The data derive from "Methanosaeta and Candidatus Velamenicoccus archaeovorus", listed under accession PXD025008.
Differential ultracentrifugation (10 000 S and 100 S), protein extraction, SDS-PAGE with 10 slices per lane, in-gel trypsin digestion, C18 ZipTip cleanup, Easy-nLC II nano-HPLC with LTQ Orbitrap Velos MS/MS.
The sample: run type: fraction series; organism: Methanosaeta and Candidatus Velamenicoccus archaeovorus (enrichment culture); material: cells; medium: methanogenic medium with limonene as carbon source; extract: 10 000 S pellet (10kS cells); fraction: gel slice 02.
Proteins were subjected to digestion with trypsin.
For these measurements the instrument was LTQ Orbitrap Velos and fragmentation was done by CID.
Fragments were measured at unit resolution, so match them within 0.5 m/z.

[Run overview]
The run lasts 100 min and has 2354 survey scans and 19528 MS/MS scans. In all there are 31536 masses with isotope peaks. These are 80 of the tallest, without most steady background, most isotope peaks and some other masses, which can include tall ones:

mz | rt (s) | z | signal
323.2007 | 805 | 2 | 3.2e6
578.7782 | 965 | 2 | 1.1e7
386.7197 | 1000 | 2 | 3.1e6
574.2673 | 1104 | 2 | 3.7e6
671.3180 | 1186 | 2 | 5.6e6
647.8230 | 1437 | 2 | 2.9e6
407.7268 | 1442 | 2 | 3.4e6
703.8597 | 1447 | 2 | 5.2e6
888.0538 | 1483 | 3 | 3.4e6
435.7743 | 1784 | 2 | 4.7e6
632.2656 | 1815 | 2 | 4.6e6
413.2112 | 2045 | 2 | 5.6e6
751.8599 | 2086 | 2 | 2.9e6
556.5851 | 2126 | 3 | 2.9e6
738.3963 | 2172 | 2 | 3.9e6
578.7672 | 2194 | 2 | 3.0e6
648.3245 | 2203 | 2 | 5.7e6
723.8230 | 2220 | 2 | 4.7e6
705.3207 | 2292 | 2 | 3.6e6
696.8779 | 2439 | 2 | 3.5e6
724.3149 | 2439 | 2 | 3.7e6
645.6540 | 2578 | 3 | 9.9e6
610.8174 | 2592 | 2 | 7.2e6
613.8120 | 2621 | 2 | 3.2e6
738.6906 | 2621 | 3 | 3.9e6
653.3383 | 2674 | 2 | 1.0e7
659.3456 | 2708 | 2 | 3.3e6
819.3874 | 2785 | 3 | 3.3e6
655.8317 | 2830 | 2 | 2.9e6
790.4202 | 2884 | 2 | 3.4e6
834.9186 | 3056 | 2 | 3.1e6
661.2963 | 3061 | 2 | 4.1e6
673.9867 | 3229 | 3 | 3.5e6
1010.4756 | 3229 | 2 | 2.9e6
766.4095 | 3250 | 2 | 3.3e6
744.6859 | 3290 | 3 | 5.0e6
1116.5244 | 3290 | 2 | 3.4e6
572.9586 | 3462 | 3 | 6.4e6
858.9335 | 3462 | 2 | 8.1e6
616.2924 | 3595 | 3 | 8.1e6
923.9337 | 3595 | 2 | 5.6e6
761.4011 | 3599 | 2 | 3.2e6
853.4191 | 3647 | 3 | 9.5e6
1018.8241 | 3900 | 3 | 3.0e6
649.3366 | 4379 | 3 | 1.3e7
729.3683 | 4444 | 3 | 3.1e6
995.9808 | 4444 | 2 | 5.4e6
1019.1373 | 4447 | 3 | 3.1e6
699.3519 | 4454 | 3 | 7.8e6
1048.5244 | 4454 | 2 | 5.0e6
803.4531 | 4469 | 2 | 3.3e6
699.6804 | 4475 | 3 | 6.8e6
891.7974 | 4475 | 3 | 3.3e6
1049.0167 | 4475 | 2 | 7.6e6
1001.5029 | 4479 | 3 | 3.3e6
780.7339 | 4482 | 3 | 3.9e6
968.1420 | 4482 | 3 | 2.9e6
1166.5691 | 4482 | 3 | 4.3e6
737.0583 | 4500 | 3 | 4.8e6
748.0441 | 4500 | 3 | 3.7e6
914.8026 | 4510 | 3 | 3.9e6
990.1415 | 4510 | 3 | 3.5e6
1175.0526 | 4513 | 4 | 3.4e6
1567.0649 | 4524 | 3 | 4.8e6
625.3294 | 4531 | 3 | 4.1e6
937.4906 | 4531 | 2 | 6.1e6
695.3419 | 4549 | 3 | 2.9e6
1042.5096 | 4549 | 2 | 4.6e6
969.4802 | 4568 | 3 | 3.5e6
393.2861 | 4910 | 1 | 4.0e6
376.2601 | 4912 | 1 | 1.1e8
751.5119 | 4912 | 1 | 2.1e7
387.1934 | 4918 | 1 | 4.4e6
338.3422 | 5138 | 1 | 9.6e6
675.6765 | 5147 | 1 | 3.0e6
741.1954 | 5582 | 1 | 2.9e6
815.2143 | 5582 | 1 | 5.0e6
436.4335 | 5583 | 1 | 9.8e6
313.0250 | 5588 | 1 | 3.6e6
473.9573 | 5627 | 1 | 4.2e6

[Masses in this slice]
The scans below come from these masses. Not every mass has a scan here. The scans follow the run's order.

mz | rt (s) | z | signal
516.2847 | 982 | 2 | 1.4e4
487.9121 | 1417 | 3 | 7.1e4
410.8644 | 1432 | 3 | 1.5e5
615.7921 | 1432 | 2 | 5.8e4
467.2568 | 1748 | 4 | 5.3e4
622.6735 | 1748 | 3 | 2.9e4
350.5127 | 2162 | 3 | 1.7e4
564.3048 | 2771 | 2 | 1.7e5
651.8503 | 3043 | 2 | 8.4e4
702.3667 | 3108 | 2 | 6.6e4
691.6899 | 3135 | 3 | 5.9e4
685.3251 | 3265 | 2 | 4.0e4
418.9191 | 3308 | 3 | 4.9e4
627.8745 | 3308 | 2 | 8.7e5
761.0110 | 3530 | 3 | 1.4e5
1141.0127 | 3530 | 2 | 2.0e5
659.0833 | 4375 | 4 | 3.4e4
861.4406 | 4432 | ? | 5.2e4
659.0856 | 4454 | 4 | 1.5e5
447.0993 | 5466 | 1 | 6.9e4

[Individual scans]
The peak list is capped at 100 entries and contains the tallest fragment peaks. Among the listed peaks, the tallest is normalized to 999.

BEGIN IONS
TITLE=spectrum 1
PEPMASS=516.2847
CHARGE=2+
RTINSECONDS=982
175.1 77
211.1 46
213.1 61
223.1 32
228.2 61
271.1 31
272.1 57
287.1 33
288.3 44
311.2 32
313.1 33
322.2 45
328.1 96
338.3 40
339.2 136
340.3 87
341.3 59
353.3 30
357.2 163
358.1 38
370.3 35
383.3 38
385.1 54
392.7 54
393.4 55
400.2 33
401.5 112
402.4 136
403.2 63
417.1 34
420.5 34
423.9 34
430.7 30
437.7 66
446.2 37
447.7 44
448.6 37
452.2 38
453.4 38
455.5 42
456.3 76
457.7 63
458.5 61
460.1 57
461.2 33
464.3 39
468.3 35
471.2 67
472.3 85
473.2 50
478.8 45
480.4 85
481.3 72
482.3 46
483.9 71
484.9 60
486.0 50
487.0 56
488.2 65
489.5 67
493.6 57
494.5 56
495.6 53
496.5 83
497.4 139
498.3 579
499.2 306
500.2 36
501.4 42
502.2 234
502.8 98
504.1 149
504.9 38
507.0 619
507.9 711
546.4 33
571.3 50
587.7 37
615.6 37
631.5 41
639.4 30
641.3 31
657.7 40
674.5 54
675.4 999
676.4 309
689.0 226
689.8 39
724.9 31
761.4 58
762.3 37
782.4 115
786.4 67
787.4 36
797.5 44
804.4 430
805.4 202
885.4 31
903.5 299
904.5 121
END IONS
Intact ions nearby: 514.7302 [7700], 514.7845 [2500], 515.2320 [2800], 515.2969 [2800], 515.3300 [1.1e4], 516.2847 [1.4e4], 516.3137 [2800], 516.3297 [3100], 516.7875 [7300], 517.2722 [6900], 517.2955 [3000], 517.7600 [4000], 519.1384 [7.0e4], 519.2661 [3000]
Top hit: KVEPGQAFR 75% or another sequence or form 25%
Assigned peaks:
* 675.4 = y(6)
* 507.0 = precursor-18^2+
* 804.4 = y(7)
* 676.4 = y(6) isotope
* 903.5 = y(8)
* 805.4 = y(7) isotope
* 357.2 = b(3)
* 339.2 = b(3)-18
* 904.5 = y(8) isotope
* 175.1 = y(1)
* 786.4 = y(7)-18
* 228.2 = b(2)
* 211.1 = b(2)-17
* 322.2 = y(2)
* 358.1 = b(3) isotope
* 639.4 = b(6)

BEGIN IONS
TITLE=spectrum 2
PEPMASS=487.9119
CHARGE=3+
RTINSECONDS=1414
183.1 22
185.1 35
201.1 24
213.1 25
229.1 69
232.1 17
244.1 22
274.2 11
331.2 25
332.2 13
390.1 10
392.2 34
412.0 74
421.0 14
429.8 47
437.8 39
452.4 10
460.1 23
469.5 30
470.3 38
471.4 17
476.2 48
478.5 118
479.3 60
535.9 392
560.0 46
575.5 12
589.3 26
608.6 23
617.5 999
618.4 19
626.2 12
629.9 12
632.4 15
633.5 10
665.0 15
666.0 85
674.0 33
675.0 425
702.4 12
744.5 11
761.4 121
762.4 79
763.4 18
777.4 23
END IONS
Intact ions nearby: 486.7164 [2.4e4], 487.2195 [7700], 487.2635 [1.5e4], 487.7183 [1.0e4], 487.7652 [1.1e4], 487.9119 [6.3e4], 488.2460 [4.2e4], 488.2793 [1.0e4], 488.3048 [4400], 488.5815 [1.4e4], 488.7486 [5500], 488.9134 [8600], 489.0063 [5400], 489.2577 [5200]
Top hit: IDYPDQGEATKKP 95%
Assigned peaks:
* 617.5 = y(11)^2+
* 675.0 = y(12)^2+
* 535.9 = y(10)^2+
* 761.4 = a(7)
* 478.5 = y(9)-18^2+
* 666.0 = y(12)-18^2+
* 229.1 = b(2)
* 429.8 = y(8)^2+
* 392.2 = b(3)
* 674.0 = b(12)^2+
* 201.1 = a(2)
* 244.1 = y(2)

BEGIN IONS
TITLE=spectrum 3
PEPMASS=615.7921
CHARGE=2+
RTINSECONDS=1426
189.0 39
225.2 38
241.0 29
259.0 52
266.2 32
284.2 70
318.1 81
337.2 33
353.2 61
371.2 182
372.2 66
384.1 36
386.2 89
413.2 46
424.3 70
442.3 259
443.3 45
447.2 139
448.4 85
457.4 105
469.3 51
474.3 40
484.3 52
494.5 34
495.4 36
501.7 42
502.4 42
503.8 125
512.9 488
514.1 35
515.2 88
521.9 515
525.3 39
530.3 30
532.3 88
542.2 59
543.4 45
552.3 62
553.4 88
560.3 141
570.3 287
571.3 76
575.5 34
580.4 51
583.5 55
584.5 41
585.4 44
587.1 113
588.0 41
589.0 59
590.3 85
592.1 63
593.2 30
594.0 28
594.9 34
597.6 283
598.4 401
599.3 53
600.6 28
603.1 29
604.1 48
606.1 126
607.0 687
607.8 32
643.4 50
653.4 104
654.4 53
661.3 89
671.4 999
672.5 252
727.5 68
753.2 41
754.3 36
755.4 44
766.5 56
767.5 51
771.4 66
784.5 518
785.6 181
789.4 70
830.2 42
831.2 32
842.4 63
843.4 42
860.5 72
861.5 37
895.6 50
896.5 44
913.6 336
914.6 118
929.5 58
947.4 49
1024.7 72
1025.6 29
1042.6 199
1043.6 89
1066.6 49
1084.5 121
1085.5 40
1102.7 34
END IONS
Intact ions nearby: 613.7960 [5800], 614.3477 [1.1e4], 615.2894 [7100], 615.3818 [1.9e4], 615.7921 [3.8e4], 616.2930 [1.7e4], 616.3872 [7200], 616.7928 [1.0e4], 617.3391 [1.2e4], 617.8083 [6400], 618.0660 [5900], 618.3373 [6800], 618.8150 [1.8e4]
Top hit: GMEELTQASHK 99%
Assigned peaks:
* 671.4 = y(6)
* 607.0 = precursor-18^2+
* 784.5 = y(7)
* 521.9 = y(9)^2+
* 512.9 = y(9)-18^2+
* 913.6 = y(8)
* 570.3 = y(5)
* 442.3 = y(4)
* 672.5 = y(6) isotope
* 1042.6 = y(9)
* 371.2 = y(3)
* 785.6 = y(7) isotope
* 560.3 = b(5)
* 447.2 = b(4)
* 1084.5 = b(10)
* 914.6 = y(8) isotope
* 457.4 = y(8)^2+
* 653.4 = y(6)-18
* 661.3 = b(6)
* 1043.6 = y(9) isotope
* 553.4 = y(5)-17
* 532.3 = a(5)
* 318.1 = b(3)
* 571.3 = y(5) isotope
* 860.5 = b(8)
* 284.2 = y(2)
* 789.4 = b(7)
* 372.2 = y(3) isotope
* 771.4 = b(7)-18
* 842.4 = b(8)-18
* 552.3 = y(5)-18
* 353.2 = y(3)-18
* 542.2 = b(5)-18
* 929.5 = b(9)-18
* 766.5 = y(7)-18
* 895.6 = y(8)-18
* 643.4 = b(6)-18
* 1066.6 = b(10)-18
* 947.4 = b(9)
* 443.3 = y(4) isotope
* 1085.5 = b(10) isotope
* 861.5 = b(8) isotope
* 266.2 = y(2)-18

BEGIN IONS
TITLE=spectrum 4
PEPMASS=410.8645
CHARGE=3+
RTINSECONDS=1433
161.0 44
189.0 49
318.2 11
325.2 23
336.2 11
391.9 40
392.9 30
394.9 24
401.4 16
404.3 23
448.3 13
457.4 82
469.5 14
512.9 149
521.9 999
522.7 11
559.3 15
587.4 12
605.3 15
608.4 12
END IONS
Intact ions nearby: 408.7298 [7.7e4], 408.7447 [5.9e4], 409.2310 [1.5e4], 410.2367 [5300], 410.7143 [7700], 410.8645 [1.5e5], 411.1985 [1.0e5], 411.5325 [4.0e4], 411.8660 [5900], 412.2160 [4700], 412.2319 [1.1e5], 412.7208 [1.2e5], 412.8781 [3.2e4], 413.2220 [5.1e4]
Top hit: GMEELTQASHK 99%
Assigned peaks:
* 521.9 = y(9)^2+
* 512.9 = y(9)-18^2+
* 457.4 = y(8)^2+
* 189.0 = b(2)
* 161.0 = a(2)
* 391.9 = y(10)^3+

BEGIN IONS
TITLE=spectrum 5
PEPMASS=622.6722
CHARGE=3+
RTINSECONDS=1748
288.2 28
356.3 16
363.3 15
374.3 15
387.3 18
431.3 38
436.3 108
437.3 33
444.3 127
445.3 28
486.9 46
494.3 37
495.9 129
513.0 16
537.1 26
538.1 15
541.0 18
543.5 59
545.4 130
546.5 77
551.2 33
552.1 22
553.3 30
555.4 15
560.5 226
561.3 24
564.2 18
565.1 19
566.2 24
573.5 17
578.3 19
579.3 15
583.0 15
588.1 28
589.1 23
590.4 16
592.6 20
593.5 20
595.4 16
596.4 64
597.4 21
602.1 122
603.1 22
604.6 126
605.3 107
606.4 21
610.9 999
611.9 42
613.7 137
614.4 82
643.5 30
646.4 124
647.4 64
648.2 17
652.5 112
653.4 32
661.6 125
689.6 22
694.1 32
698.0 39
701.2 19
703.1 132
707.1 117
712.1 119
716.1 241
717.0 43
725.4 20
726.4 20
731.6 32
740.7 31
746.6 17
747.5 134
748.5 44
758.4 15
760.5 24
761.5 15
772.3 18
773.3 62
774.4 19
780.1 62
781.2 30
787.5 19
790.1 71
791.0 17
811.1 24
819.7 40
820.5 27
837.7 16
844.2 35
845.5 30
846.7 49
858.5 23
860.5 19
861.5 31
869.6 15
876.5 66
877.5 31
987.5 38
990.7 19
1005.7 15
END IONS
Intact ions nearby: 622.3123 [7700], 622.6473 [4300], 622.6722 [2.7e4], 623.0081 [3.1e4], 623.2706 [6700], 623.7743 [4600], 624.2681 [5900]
Top hit: KGHIPLGGTEETTTGVIR 99%
Assigned peaks:
* 610.9 = y(12)^2+ or b(12)^2+
* 716.1 = y(14)^2+
* 560.5 = b(11)^2+
* 747.5 = y(7)
* 703.1 = b(14)-18^2+
* 545.4 = y(5)
* 495.9 = b(10)^2+
* 444.3 = y(4)
* 661.6 = b(13)^2+
* 646.4 = y(6) or b(6)
* 712.1 = b(14)^2+
* 652.5 = b(13)-18^2+
* 436.3 = b(4)
* 876.5 = y(8)
* 748.5 = y(7) isotope
* 431.3 = b(9)^2+
* 437.3 = b(4) isotope
* 877.5 = y(8) isotope
* 861.5 = b(9)
* 445.3 = y(4) isotope
* 760.5 = b(8)
* 858.5 = y(8)-18
* 761.5 = b(8) isotope

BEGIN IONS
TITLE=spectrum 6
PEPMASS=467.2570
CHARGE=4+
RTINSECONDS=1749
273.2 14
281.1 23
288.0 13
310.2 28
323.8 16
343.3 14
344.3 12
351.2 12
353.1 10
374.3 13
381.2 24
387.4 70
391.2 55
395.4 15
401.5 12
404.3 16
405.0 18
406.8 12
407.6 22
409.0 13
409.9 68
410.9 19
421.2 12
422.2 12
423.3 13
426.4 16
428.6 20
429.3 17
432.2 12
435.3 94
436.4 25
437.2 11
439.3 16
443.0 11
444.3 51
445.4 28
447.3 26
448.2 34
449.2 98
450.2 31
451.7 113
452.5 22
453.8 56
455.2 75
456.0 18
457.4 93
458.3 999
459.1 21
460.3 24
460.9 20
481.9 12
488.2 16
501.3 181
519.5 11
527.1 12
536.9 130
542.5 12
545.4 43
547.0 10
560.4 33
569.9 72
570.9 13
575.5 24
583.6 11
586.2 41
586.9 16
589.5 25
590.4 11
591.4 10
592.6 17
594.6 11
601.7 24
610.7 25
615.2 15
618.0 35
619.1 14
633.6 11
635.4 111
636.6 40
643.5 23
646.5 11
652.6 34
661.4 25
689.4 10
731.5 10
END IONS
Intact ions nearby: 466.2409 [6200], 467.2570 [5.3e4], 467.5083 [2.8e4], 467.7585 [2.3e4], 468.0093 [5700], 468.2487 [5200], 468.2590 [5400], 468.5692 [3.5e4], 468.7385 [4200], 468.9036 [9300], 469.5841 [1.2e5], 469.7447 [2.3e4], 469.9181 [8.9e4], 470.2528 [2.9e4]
Top hit: KGHIPLGGTEETTTGVIR 90%
Assigned peaks:
* 387.4 = y(3)
* 444.3 = y(4)
* 545.4 = y(5)

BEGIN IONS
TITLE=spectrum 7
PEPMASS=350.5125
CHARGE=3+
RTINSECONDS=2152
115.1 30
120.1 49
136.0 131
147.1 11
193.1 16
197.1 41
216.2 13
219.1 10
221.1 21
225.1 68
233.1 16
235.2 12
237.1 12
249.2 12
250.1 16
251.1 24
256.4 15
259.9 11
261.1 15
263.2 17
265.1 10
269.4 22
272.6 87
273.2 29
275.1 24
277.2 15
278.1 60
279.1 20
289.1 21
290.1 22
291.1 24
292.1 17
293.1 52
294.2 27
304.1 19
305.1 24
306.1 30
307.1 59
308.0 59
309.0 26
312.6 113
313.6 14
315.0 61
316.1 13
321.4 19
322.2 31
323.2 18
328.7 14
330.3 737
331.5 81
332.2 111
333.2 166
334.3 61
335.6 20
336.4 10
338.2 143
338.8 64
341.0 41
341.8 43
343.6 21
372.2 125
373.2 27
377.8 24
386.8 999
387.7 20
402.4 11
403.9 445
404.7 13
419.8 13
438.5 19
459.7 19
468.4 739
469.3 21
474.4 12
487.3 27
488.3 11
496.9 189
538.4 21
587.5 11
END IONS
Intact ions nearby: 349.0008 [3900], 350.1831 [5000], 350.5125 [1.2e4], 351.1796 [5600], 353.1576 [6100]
Top hit: GGYPHFMLK 99%
Assigned peaks:
* 386.8 = y(6)^2+
* 468.4 = y(7)^2+
* 330.3 = b(6)^2+
* 496.9 = y(8)^2+
* 338.2 = y(5)^2+
* 136.0 = Y immonium
* 312.6 = y(7)^3+
* 278.1 = b(3)
* 120.1 = F immonium
* 115.1 = b(2)
* 538.4 = y(4)

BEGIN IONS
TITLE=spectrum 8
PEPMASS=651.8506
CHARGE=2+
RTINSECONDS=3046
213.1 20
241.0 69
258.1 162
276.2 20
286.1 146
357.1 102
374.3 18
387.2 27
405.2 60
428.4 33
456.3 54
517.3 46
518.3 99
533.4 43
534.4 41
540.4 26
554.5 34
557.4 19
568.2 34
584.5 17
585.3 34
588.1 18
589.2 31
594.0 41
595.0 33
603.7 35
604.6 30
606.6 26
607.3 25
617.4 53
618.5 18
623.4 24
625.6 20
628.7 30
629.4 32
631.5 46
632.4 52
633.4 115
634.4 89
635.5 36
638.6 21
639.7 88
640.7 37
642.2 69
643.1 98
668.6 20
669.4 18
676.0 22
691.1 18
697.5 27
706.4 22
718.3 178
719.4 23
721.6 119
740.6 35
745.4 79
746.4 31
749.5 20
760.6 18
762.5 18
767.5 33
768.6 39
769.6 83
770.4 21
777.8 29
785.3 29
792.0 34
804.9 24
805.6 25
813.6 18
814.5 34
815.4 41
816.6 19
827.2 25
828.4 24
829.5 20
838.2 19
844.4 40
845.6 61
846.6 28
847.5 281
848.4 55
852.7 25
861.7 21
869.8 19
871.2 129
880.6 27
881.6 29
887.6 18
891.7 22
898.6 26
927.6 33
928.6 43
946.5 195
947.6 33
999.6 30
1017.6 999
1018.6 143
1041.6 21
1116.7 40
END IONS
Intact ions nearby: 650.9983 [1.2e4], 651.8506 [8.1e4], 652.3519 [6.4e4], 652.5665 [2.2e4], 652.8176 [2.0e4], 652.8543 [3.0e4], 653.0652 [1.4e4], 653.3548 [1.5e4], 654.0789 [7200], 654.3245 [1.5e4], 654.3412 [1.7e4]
Top hit: WVAVETVIEEK 99%
Assigned peaks:
* 1017.6 = y(9)
* 847.5 = y(7)
* 946.5 = y(8)
* 718.3 = y(6)
* 258.1 = a(2) or y(2)-18
* 286.1 = b(2)
* 1018.6 = y(9) isotope
* 357.1 = b(3)
* 518.3 = y(4)
* 643.1 = precursor-18^2+
* 405.2 = y(3)
* 848.4 = y(7) isotope
* 456.3 = b(4)
* 617.4 = y(5)
* 928.6 = y(8)-18
* 1116.7 = y(10)
* 585.3 = b(5)
* 947.6 = y(8) isotope
* 387.2 = y(3)-18
* 898.6 = b(8)
* 719.4 = y(6) isotope
* 276.2 = y(2)
* 618.5 = y(5) isotope

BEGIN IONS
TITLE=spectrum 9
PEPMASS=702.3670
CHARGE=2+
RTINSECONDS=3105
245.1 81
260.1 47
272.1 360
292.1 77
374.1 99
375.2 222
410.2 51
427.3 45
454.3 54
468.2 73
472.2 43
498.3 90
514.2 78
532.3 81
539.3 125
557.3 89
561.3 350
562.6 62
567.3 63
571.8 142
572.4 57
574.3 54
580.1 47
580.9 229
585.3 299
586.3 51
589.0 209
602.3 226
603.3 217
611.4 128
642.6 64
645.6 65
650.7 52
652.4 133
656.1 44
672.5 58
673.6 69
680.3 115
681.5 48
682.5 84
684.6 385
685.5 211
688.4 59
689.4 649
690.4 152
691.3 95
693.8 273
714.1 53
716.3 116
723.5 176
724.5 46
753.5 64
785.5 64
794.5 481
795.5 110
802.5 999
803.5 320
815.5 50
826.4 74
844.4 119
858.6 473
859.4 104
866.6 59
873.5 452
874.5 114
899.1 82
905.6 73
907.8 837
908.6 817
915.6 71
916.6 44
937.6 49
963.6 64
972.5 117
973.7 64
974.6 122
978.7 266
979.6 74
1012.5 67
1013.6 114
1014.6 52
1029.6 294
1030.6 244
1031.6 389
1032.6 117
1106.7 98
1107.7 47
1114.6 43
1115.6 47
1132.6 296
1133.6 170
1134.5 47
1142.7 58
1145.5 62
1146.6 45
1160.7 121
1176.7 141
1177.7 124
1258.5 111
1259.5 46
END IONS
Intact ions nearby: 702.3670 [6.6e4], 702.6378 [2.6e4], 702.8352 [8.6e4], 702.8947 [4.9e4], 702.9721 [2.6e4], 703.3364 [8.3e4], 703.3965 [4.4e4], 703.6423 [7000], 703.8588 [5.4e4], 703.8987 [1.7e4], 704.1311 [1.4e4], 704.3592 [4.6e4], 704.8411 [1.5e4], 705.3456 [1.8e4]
Top hit: NLFGGIVTNTDPR 99%
Assigned peaks:
* 802.5 = y(7) or b(8)
* 272.1 = y(2)
* 585.3 = b(6)-17 or y(5)-17
* 1132.6 = b(11)
* 1029.6 = y(10)
* 1030.6 = y(10) isotope
* 602.3 = y(5) or b(6)
* 375.2 = b(3)
* 589.0 = y(11)^2+
* 1133.6 = b(11) isotope
* 1176.7 = y(11)
* 1177.7 = y(11) isotope
* 972.5 = y(9)
* 1012.5 = y(10)-17
* 973.7 = y(9) isotope
* 574.3 = a(6)
* 1115.6 = b(11)-17
* 472.2 = b(5)-17
* 1114.6 = b(11)-18

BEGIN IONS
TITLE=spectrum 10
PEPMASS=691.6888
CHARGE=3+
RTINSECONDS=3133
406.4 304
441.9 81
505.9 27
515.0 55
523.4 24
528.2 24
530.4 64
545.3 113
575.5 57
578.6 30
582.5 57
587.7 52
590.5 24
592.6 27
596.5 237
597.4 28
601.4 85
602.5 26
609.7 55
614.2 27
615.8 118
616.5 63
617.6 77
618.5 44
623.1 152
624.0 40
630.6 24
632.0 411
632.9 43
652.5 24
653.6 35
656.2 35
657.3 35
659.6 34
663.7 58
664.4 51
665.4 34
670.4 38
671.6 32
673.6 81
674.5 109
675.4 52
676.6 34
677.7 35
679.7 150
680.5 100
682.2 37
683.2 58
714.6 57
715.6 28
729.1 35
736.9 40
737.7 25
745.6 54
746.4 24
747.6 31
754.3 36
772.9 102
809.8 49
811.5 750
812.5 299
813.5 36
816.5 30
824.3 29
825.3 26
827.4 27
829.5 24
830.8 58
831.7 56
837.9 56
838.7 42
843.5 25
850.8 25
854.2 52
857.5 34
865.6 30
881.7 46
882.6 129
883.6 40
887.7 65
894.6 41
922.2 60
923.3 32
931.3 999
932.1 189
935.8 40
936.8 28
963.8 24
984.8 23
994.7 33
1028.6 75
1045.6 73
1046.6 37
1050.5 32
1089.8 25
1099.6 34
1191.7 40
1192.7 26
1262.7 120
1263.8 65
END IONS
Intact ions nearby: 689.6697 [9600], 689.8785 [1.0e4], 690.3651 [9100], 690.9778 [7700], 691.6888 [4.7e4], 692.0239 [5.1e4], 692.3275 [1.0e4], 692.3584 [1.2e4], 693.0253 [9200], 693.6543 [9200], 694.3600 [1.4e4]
Top hit: VISLDKNEEYAPLAYYGK 99%
Assigned peaks:
* 931.3 = y(16)^2+
* 811.5 = y(7)
* 632.0 = b(11)^2+
* 406.4 = y(7)^2+
* 812.5 = y(7) isotope
* 596.5 = b(10)^2+
* 623.1 = b(11)-18^2+
* 882.6 = y(8)
* 1262.7 = b(11)
* 772.9 = b(14)^2+
* 601.4 = y(5)
* 441.9 = y(8)^2+
* 1028.6 = b(9)
* 1045.6 = y(9)
* 1263.8 = b(11) isotope
* 530.4 = y(4)
* 1191.7 = b(10)
* 883.6 = y(8) isotope
* 1046.6 = y(9) isotope
* 1192.7 = b(10) isotope
* 602.5 = y(5) isotope
* 523.4 = y(9)^2+

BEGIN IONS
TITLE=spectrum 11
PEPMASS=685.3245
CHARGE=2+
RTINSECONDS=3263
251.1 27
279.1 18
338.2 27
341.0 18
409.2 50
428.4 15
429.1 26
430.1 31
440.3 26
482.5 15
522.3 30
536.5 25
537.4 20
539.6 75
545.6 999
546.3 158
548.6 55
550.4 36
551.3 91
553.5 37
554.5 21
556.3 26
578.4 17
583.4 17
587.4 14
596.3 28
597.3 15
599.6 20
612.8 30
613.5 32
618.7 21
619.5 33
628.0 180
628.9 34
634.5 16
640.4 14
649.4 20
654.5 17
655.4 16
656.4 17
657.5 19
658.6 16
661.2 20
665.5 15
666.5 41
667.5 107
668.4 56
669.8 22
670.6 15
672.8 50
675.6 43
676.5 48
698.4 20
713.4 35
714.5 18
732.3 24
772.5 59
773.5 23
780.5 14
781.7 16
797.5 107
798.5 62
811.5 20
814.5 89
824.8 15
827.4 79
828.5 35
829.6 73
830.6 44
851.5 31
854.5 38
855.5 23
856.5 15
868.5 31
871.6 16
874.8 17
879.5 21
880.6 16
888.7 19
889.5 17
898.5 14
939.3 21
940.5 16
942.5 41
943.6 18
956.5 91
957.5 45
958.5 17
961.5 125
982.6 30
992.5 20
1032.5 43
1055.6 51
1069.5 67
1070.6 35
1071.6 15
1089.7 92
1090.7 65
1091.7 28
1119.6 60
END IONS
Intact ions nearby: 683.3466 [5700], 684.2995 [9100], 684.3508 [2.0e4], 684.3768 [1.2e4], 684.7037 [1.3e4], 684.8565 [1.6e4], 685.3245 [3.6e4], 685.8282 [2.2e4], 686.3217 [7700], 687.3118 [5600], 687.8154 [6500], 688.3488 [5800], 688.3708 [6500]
Top hit: YSSAFEYLAYR 99%
Assigned peaks:
* 961.5 = y(7) or b(8)
* 667.5 = b(6)-18 or y(5)-18
* 797.5 = y(6)-17
* 551.3 = y(9)-18^2+
* 814.5 = y(6)
* 798.5 = y(6)-17 isotope
* 1119.6 = y(9)
* 522.3 = y(4)
* 251.1 = b(2)
* 556.3 = b(5)

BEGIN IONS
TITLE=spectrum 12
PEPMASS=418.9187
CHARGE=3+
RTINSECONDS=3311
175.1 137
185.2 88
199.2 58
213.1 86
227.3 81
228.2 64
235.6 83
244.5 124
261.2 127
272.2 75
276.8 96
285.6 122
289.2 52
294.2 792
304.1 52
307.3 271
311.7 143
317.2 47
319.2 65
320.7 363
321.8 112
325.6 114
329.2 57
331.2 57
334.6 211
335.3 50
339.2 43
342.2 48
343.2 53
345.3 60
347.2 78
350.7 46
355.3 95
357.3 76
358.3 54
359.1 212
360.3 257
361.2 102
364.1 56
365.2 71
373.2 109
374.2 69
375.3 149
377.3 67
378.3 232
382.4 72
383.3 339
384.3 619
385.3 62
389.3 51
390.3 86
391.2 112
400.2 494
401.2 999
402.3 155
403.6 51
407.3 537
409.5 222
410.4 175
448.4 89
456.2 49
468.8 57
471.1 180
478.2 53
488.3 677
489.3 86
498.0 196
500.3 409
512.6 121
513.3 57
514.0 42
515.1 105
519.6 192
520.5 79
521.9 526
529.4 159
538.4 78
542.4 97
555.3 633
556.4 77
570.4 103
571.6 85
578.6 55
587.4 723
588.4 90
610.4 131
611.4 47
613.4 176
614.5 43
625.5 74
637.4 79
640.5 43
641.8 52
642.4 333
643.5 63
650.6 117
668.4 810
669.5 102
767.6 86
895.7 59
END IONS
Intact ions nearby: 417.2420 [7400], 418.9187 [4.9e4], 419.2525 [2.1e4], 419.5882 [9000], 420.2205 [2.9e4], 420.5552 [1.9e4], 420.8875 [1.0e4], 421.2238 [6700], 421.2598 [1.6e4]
Top hit: VLGLDGIVQVNK 99%
Assigned peaks:
* 668.4 = b(7)
* 294.2 = y(5)^2+
* 587.4 = y(5)
* 488.3 = y(4)
* 555.3 = b(6)
* 384.3 = b(8)^2+
* 521.9 = y(10)^2+
* 383.3 = b(4)
* 360.3 = y(3)
* 498.0 = b(10)^2+
* 375.3 = b(8)-18^2+
* 261.2 = y(2)
* 570.4 = y(5)-17
* 669.5 = b(7) isotope
* 355.3 = a(4)
* 588.4 = y(5) isotope
* 448.4 = b(9)^2+
* 185.2 = a(2)
* 489.3 = y(4) isotope
* 767.6 = b(8)
* 556.4 = b(6) isotope
* 343.2 = y(3)-17
* 350.7 = y(6)^2+

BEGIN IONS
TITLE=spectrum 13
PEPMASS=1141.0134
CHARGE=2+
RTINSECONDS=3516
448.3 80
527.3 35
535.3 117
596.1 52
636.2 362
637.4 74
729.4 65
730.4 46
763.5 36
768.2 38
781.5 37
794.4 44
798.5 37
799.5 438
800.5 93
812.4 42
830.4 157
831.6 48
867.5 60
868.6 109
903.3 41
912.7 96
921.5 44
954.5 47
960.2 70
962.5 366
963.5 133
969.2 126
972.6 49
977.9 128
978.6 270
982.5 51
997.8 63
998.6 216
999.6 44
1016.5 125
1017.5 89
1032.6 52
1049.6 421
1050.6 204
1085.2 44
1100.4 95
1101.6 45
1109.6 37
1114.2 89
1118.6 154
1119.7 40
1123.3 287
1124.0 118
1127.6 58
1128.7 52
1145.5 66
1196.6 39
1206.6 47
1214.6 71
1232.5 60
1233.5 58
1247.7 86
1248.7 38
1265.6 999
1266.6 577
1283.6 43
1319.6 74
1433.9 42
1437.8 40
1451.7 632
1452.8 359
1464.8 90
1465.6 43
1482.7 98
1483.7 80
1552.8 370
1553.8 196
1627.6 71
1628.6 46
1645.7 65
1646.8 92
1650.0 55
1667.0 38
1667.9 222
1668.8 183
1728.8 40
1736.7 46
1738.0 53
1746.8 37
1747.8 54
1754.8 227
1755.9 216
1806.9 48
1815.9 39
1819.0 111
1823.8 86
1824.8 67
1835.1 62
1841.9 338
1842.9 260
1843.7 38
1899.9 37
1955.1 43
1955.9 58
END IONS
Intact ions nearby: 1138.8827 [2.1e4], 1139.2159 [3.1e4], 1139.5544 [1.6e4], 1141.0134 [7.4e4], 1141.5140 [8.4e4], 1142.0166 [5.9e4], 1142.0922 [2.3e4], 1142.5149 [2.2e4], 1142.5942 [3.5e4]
Top hit: YYISSDTWESSYYTSTLSK 99%
Assigned peaks:
* 1265.6 = y(11)
* 1451.7 = y(12)
* 1266.6 = y(11) isotope
* 799.5 = y(7)
* 1049.6 = y(9)
* 1552.8 = y(13)
* 962.5 = y(8)
* 636.2 = y(6)
* 1452.8 = y(12) isotope
* 1841.9 = y(16)
* 1842.9 = y(16) isotope
* 1754.8 = y(15)
* 1667.9 = y(14)
* 1755.9 = y(15) isotope
* 1050.6 = y(9) isotope
* 1553.8 = y(13) isotope
* 1668.8 = y(14) isotope
* 830.4 = b(7)
* 1118.6 = y(10)-18
* 963.5 = y(8) isotope
* 977.9 = y(17)^2+
* 969.2 = y(17)-18^2+
* 1016.5 = b(8)
* 535.3 = y(5)
* 1482.7 = b(12)
* 912.7 = y(16)-18^2+
* 800.5 = y(7) isotope
* 1017.5 = b(8) isotope
* 1823.8 = y(16)-18
* 448.3 = y(4)
* 1483.7 = b(12) isotope
* 637.4 = y(6) isotope
* 1319.6 = b(11)
* 1627.6 = b(13)-18
* 1214.6 = b(10)-18
* 1145.5 = b(9)
* 1645.7 = b(13)
* 729.4 = b(6)
* 1232.5 = b(10)
* 1233.5 = b(10) isotope
* 1127.6 = b(9)-18
* 1955.9 = y(17) isotope
* 1032.6 = y(9)-17
* 1128.7 = b(9)-18 isotope
* 831.6 = b(7) isotope
* 1628.6 = b(13)-18 isotope
* 1736.7 = y(15)-18
* 921.5 = y(16)^2+
* 1955.1 = y(17)
* 812.4 = b(7)-18
* 1119.7 = y(10)-18 isotope
* 1728.8 = b(14)-18
* 1815.9 = b(15)-18
* 781.5 = y(7)-18
* 1746.8 = b(14)
* 527.3 = b(4)

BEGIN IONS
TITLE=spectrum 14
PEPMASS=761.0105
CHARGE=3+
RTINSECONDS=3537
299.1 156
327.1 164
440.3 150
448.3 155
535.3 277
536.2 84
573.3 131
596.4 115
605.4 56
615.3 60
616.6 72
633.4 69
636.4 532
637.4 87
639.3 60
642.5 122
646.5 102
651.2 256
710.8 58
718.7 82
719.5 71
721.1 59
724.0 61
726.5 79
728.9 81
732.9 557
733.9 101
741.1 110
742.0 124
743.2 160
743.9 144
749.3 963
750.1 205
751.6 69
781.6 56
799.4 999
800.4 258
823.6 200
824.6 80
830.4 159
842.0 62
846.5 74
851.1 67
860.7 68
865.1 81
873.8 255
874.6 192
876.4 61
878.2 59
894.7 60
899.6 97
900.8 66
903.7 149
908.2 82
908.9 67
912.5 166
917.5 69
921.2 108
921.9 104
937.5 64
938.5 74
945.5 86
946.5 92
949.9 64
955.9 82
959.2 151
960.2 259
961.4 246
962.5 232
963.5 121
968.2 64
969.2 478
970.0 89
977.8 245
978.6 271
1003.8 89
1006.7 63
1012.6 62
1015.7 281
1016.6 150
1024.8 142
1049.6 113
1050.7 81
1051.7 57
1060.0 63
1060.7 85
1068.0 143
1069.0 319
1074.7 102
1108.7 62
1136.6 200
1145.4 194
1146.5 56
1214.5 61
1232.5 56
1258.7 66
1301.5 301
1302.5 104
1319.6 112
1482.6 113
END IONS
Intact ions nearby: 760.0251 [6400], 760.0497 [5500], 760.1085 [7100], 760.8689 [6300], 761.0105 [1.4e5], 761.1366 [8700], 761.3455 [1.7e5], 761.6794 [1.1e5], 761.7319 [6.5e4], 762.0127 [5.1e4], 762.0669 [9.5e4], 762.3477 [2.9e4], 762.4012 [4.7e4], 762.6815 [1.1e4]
The same neutral mass as scan 13, in a different charge state and at about the same time. Shared peaks include scan 13's y(4), y(5), y(6), y(7), y(8), y(9), y(16)^2+ and y(17)^2+.
Top hit: YYISSDTWESSYYTSTLSK 99%
Assigned peaks:
* 799.4 = y(7)
* 732.9 = b(12)-18^2+
* 636.4 = y(6)
* 1301.5 = b(11)-18
* 535.3 = y(5)
* 800.4 = y(7) isotope
* 873.8 = b(14)^2+
* 977.8 = y(17)^2+
* 962.5 = y(8)
* 1136.6 = y(10)
* 823.6 = b(13)^2+
* 1145.4 = b(9)
* 912.5 = y(16)-18^2+
* 327.1 = b(2)
* 830.4 = b(7)
* 299.1 = a(2)
* 448.3 = y(4)
* 440.3 = b(3)
* 1068.0 = b(18)^2+
* 573.3 = b(9)^2+
* 742.0 = b(12)^2+
* 963.5 = y(8) isotope
* 1049.6 = y(9)
* 1482.6 = b(12)
* 1319.6 = b(11)
* 1302.5 = b(11)-18 isotope
* 921.9 = y(16)^2+
* 637.4 = y(6) isotope
* 536.2 = y(5) isotope
* 1050.7 = y(9) isotope
* 726.5 = y(12)^2+
* 633.4 = y(11)^2+
* 917.5 = b(15)^2+
* 1214.5 = b(10)-18
* 1146.5 = b(9) isotope
* 1232.5 = b(10)

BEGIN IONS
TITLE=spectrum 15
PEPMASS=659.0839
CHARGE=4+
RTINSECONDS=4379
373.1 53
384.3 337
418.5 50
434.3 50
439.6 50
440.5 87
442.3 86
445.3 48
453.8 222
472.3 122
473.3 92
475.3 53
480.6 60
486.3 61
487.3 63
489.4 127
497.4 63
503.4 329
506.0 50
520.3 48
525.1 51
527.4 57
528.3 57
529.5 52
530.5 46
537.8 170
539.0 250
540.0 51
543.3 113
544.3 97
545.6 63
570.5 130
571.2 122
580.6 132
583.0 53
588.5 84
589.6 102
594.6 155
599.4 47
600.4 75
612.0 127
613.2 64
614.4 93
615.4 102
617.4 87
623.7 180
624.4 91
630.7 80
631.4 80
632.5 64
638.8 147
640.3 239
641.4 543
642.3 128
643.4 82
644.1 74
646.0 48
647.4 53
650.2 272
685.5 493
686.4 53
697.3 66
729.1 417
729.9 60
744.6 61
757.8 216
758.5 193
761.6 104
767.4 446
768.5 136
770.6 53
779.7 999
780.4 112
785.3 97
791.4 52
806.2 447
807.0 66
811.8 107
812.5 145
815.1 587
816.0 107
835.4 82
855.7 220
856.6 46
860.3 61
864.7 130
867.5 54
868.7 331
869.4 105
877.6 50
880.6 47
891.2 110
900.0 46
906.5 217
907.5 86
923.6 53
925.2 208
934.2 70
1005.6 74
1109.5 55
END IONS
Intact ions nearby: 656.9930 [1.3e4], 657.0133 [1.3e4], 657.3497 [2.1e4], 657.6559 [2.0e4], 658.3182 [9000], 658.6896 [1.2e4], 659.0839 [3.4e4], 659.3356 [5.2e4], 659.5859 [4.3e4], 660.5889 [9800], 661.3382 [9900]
Top hit: DM[+15.9949]SKPFIAVATSFNDIIPGHIGMR 99%
Assigned peaks:
* 779.7 = y(14)^2+
* 815.1 = y(15)^2+
* 685.5 = y(12)^2+
* 767.4 = y(7)
* 729.1 = y(13)^2+
* 384.3 = y(7)^2+
* 503.4 = b(9)^2+
* 539.0 = b(10)^2+
* 453.8 = b(8)^2+
* 906.5 = b(8)
* 768.5 = y(7) isotope
* 864.7 = y(16)^2+
* 612.0 = y(11)^2+
* 589.6 = b(11)^2+
* 907.5 = b(8) isotope
* 835.4 = b(7)
* 1005.6 = b(9)
* 877.6 = b(16)^2+
* 880.6 = y(8)
* 900.0 = y(17)^2+

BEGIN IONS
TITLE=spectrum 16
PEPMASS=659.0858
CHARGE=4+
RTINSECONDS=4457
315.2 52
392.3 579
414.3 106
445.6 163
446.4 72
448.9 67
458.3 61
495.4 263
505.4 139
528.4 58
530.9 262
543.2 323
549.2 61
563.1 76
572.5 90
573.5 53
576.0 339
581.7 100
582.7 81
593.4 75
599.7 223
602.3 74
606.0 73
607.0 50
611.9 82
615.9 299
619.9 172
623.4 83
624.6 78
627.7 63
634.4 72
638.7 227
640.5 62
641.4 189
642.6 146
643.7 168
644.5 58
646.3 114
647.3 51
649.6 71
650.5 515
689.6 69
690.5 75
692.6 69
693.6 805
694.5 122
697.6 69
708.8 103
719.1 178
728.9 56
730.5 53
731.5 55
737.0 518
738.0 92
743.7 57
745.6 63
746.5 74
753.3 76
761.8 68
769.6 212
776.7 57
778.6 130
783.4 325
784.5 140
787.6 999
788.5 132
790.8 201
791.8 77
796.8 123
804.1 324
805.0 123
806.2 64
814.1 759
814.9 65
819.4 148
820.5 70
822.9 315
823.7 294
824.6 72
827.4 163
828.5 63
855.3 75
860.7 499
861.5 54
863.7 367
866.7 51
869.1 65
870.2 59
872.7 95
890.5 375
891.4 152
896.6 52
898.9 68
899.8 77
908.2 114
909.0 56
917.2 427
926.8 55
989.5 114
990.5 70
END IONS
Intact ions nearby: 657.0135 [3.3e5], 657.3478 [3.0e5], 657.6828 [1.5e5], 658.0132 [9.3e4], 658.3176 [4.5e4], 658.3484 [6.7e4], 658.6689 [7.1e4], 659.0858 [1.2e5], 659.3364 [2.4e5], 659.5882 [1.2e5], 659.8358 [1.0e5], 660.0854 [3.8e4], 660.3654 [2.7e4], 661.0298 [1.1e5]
Top hit: DMSKPFIAVATSFNDIIPGHIGM[+15.9949]R 98%
Assigned peaks:
* 787.6 = y(14)^2+
* 693.6 = y(12)^2+
* 392.3 = y(7)^2+
* 737.0 = y(13)^2+
* 860.7 = b(16)-18^2+
* 917.2 = b(17)-18^2+
* 890.5 = b(8)
* 783.4 = y(7)
* 804.1 = b(15)-18^2+
* 822.9 = y(15)^2+
* 615.9 = b(12)-18^2+
* 495.4 = b(9)^2+
* 530.9 = b(10)^2+
* 619.9 = y(11)^2+
* 643.7 = y(18)^3+
* 445.6 = b(8)^2+
* 891.4 = b(8) isotope
* 819.4 = b(7)
* 784.5 = y(7) isotope
* 505.4 = y(9)^2+
* 796.8 = y(22)^3+
* 989.5 = b(9)
* 908.2 = y(17)^2+
* 872.7 = y(16)^2+
* 820.5 = b(7) isotope
* 990.5 = b(9) isotope

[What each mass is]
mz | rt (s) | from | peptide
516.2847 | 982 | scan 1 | KVEPGQAFR (uncertain)
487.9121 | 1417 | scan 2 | IDYPDQGEATKKP
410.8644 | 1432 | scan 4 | GMEELTQASHK
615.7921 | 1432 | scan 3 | GMEELTQASHK
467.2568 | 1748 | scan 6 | KGHIPLGGTEETTTGVIR
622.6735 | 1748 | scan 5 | KGHIPLGGTEETTTGVIR
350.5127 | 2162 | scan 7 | GGYPHFMLK
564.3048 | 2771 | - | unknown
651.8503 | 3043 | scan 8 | WVAVETVIEEK
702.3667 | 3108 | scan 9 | NLFGGIVTNTDPR
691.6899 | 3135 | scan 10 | VISLDKNEEYAPLAYYGK
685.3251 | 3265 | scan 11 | YSSAFEYLAYR
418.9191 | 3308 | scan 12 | VLGLDGIVQVNK
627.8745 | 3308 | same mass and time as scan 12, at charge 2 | VLGLDGIVQVNK
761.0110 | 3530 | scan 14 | YYISSDTWESSYYTSTLSK
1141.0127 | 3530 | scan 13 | YYISSDTWESSYYTSTLSK
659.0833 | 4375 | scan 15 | DM[+15.9949]SKPFIAVATSFNDIIPGHIGMR
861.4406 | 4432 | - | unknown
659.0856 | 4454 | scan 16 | DMSKPFIAVATSFNDIIPGHIGM[+15.9949]R
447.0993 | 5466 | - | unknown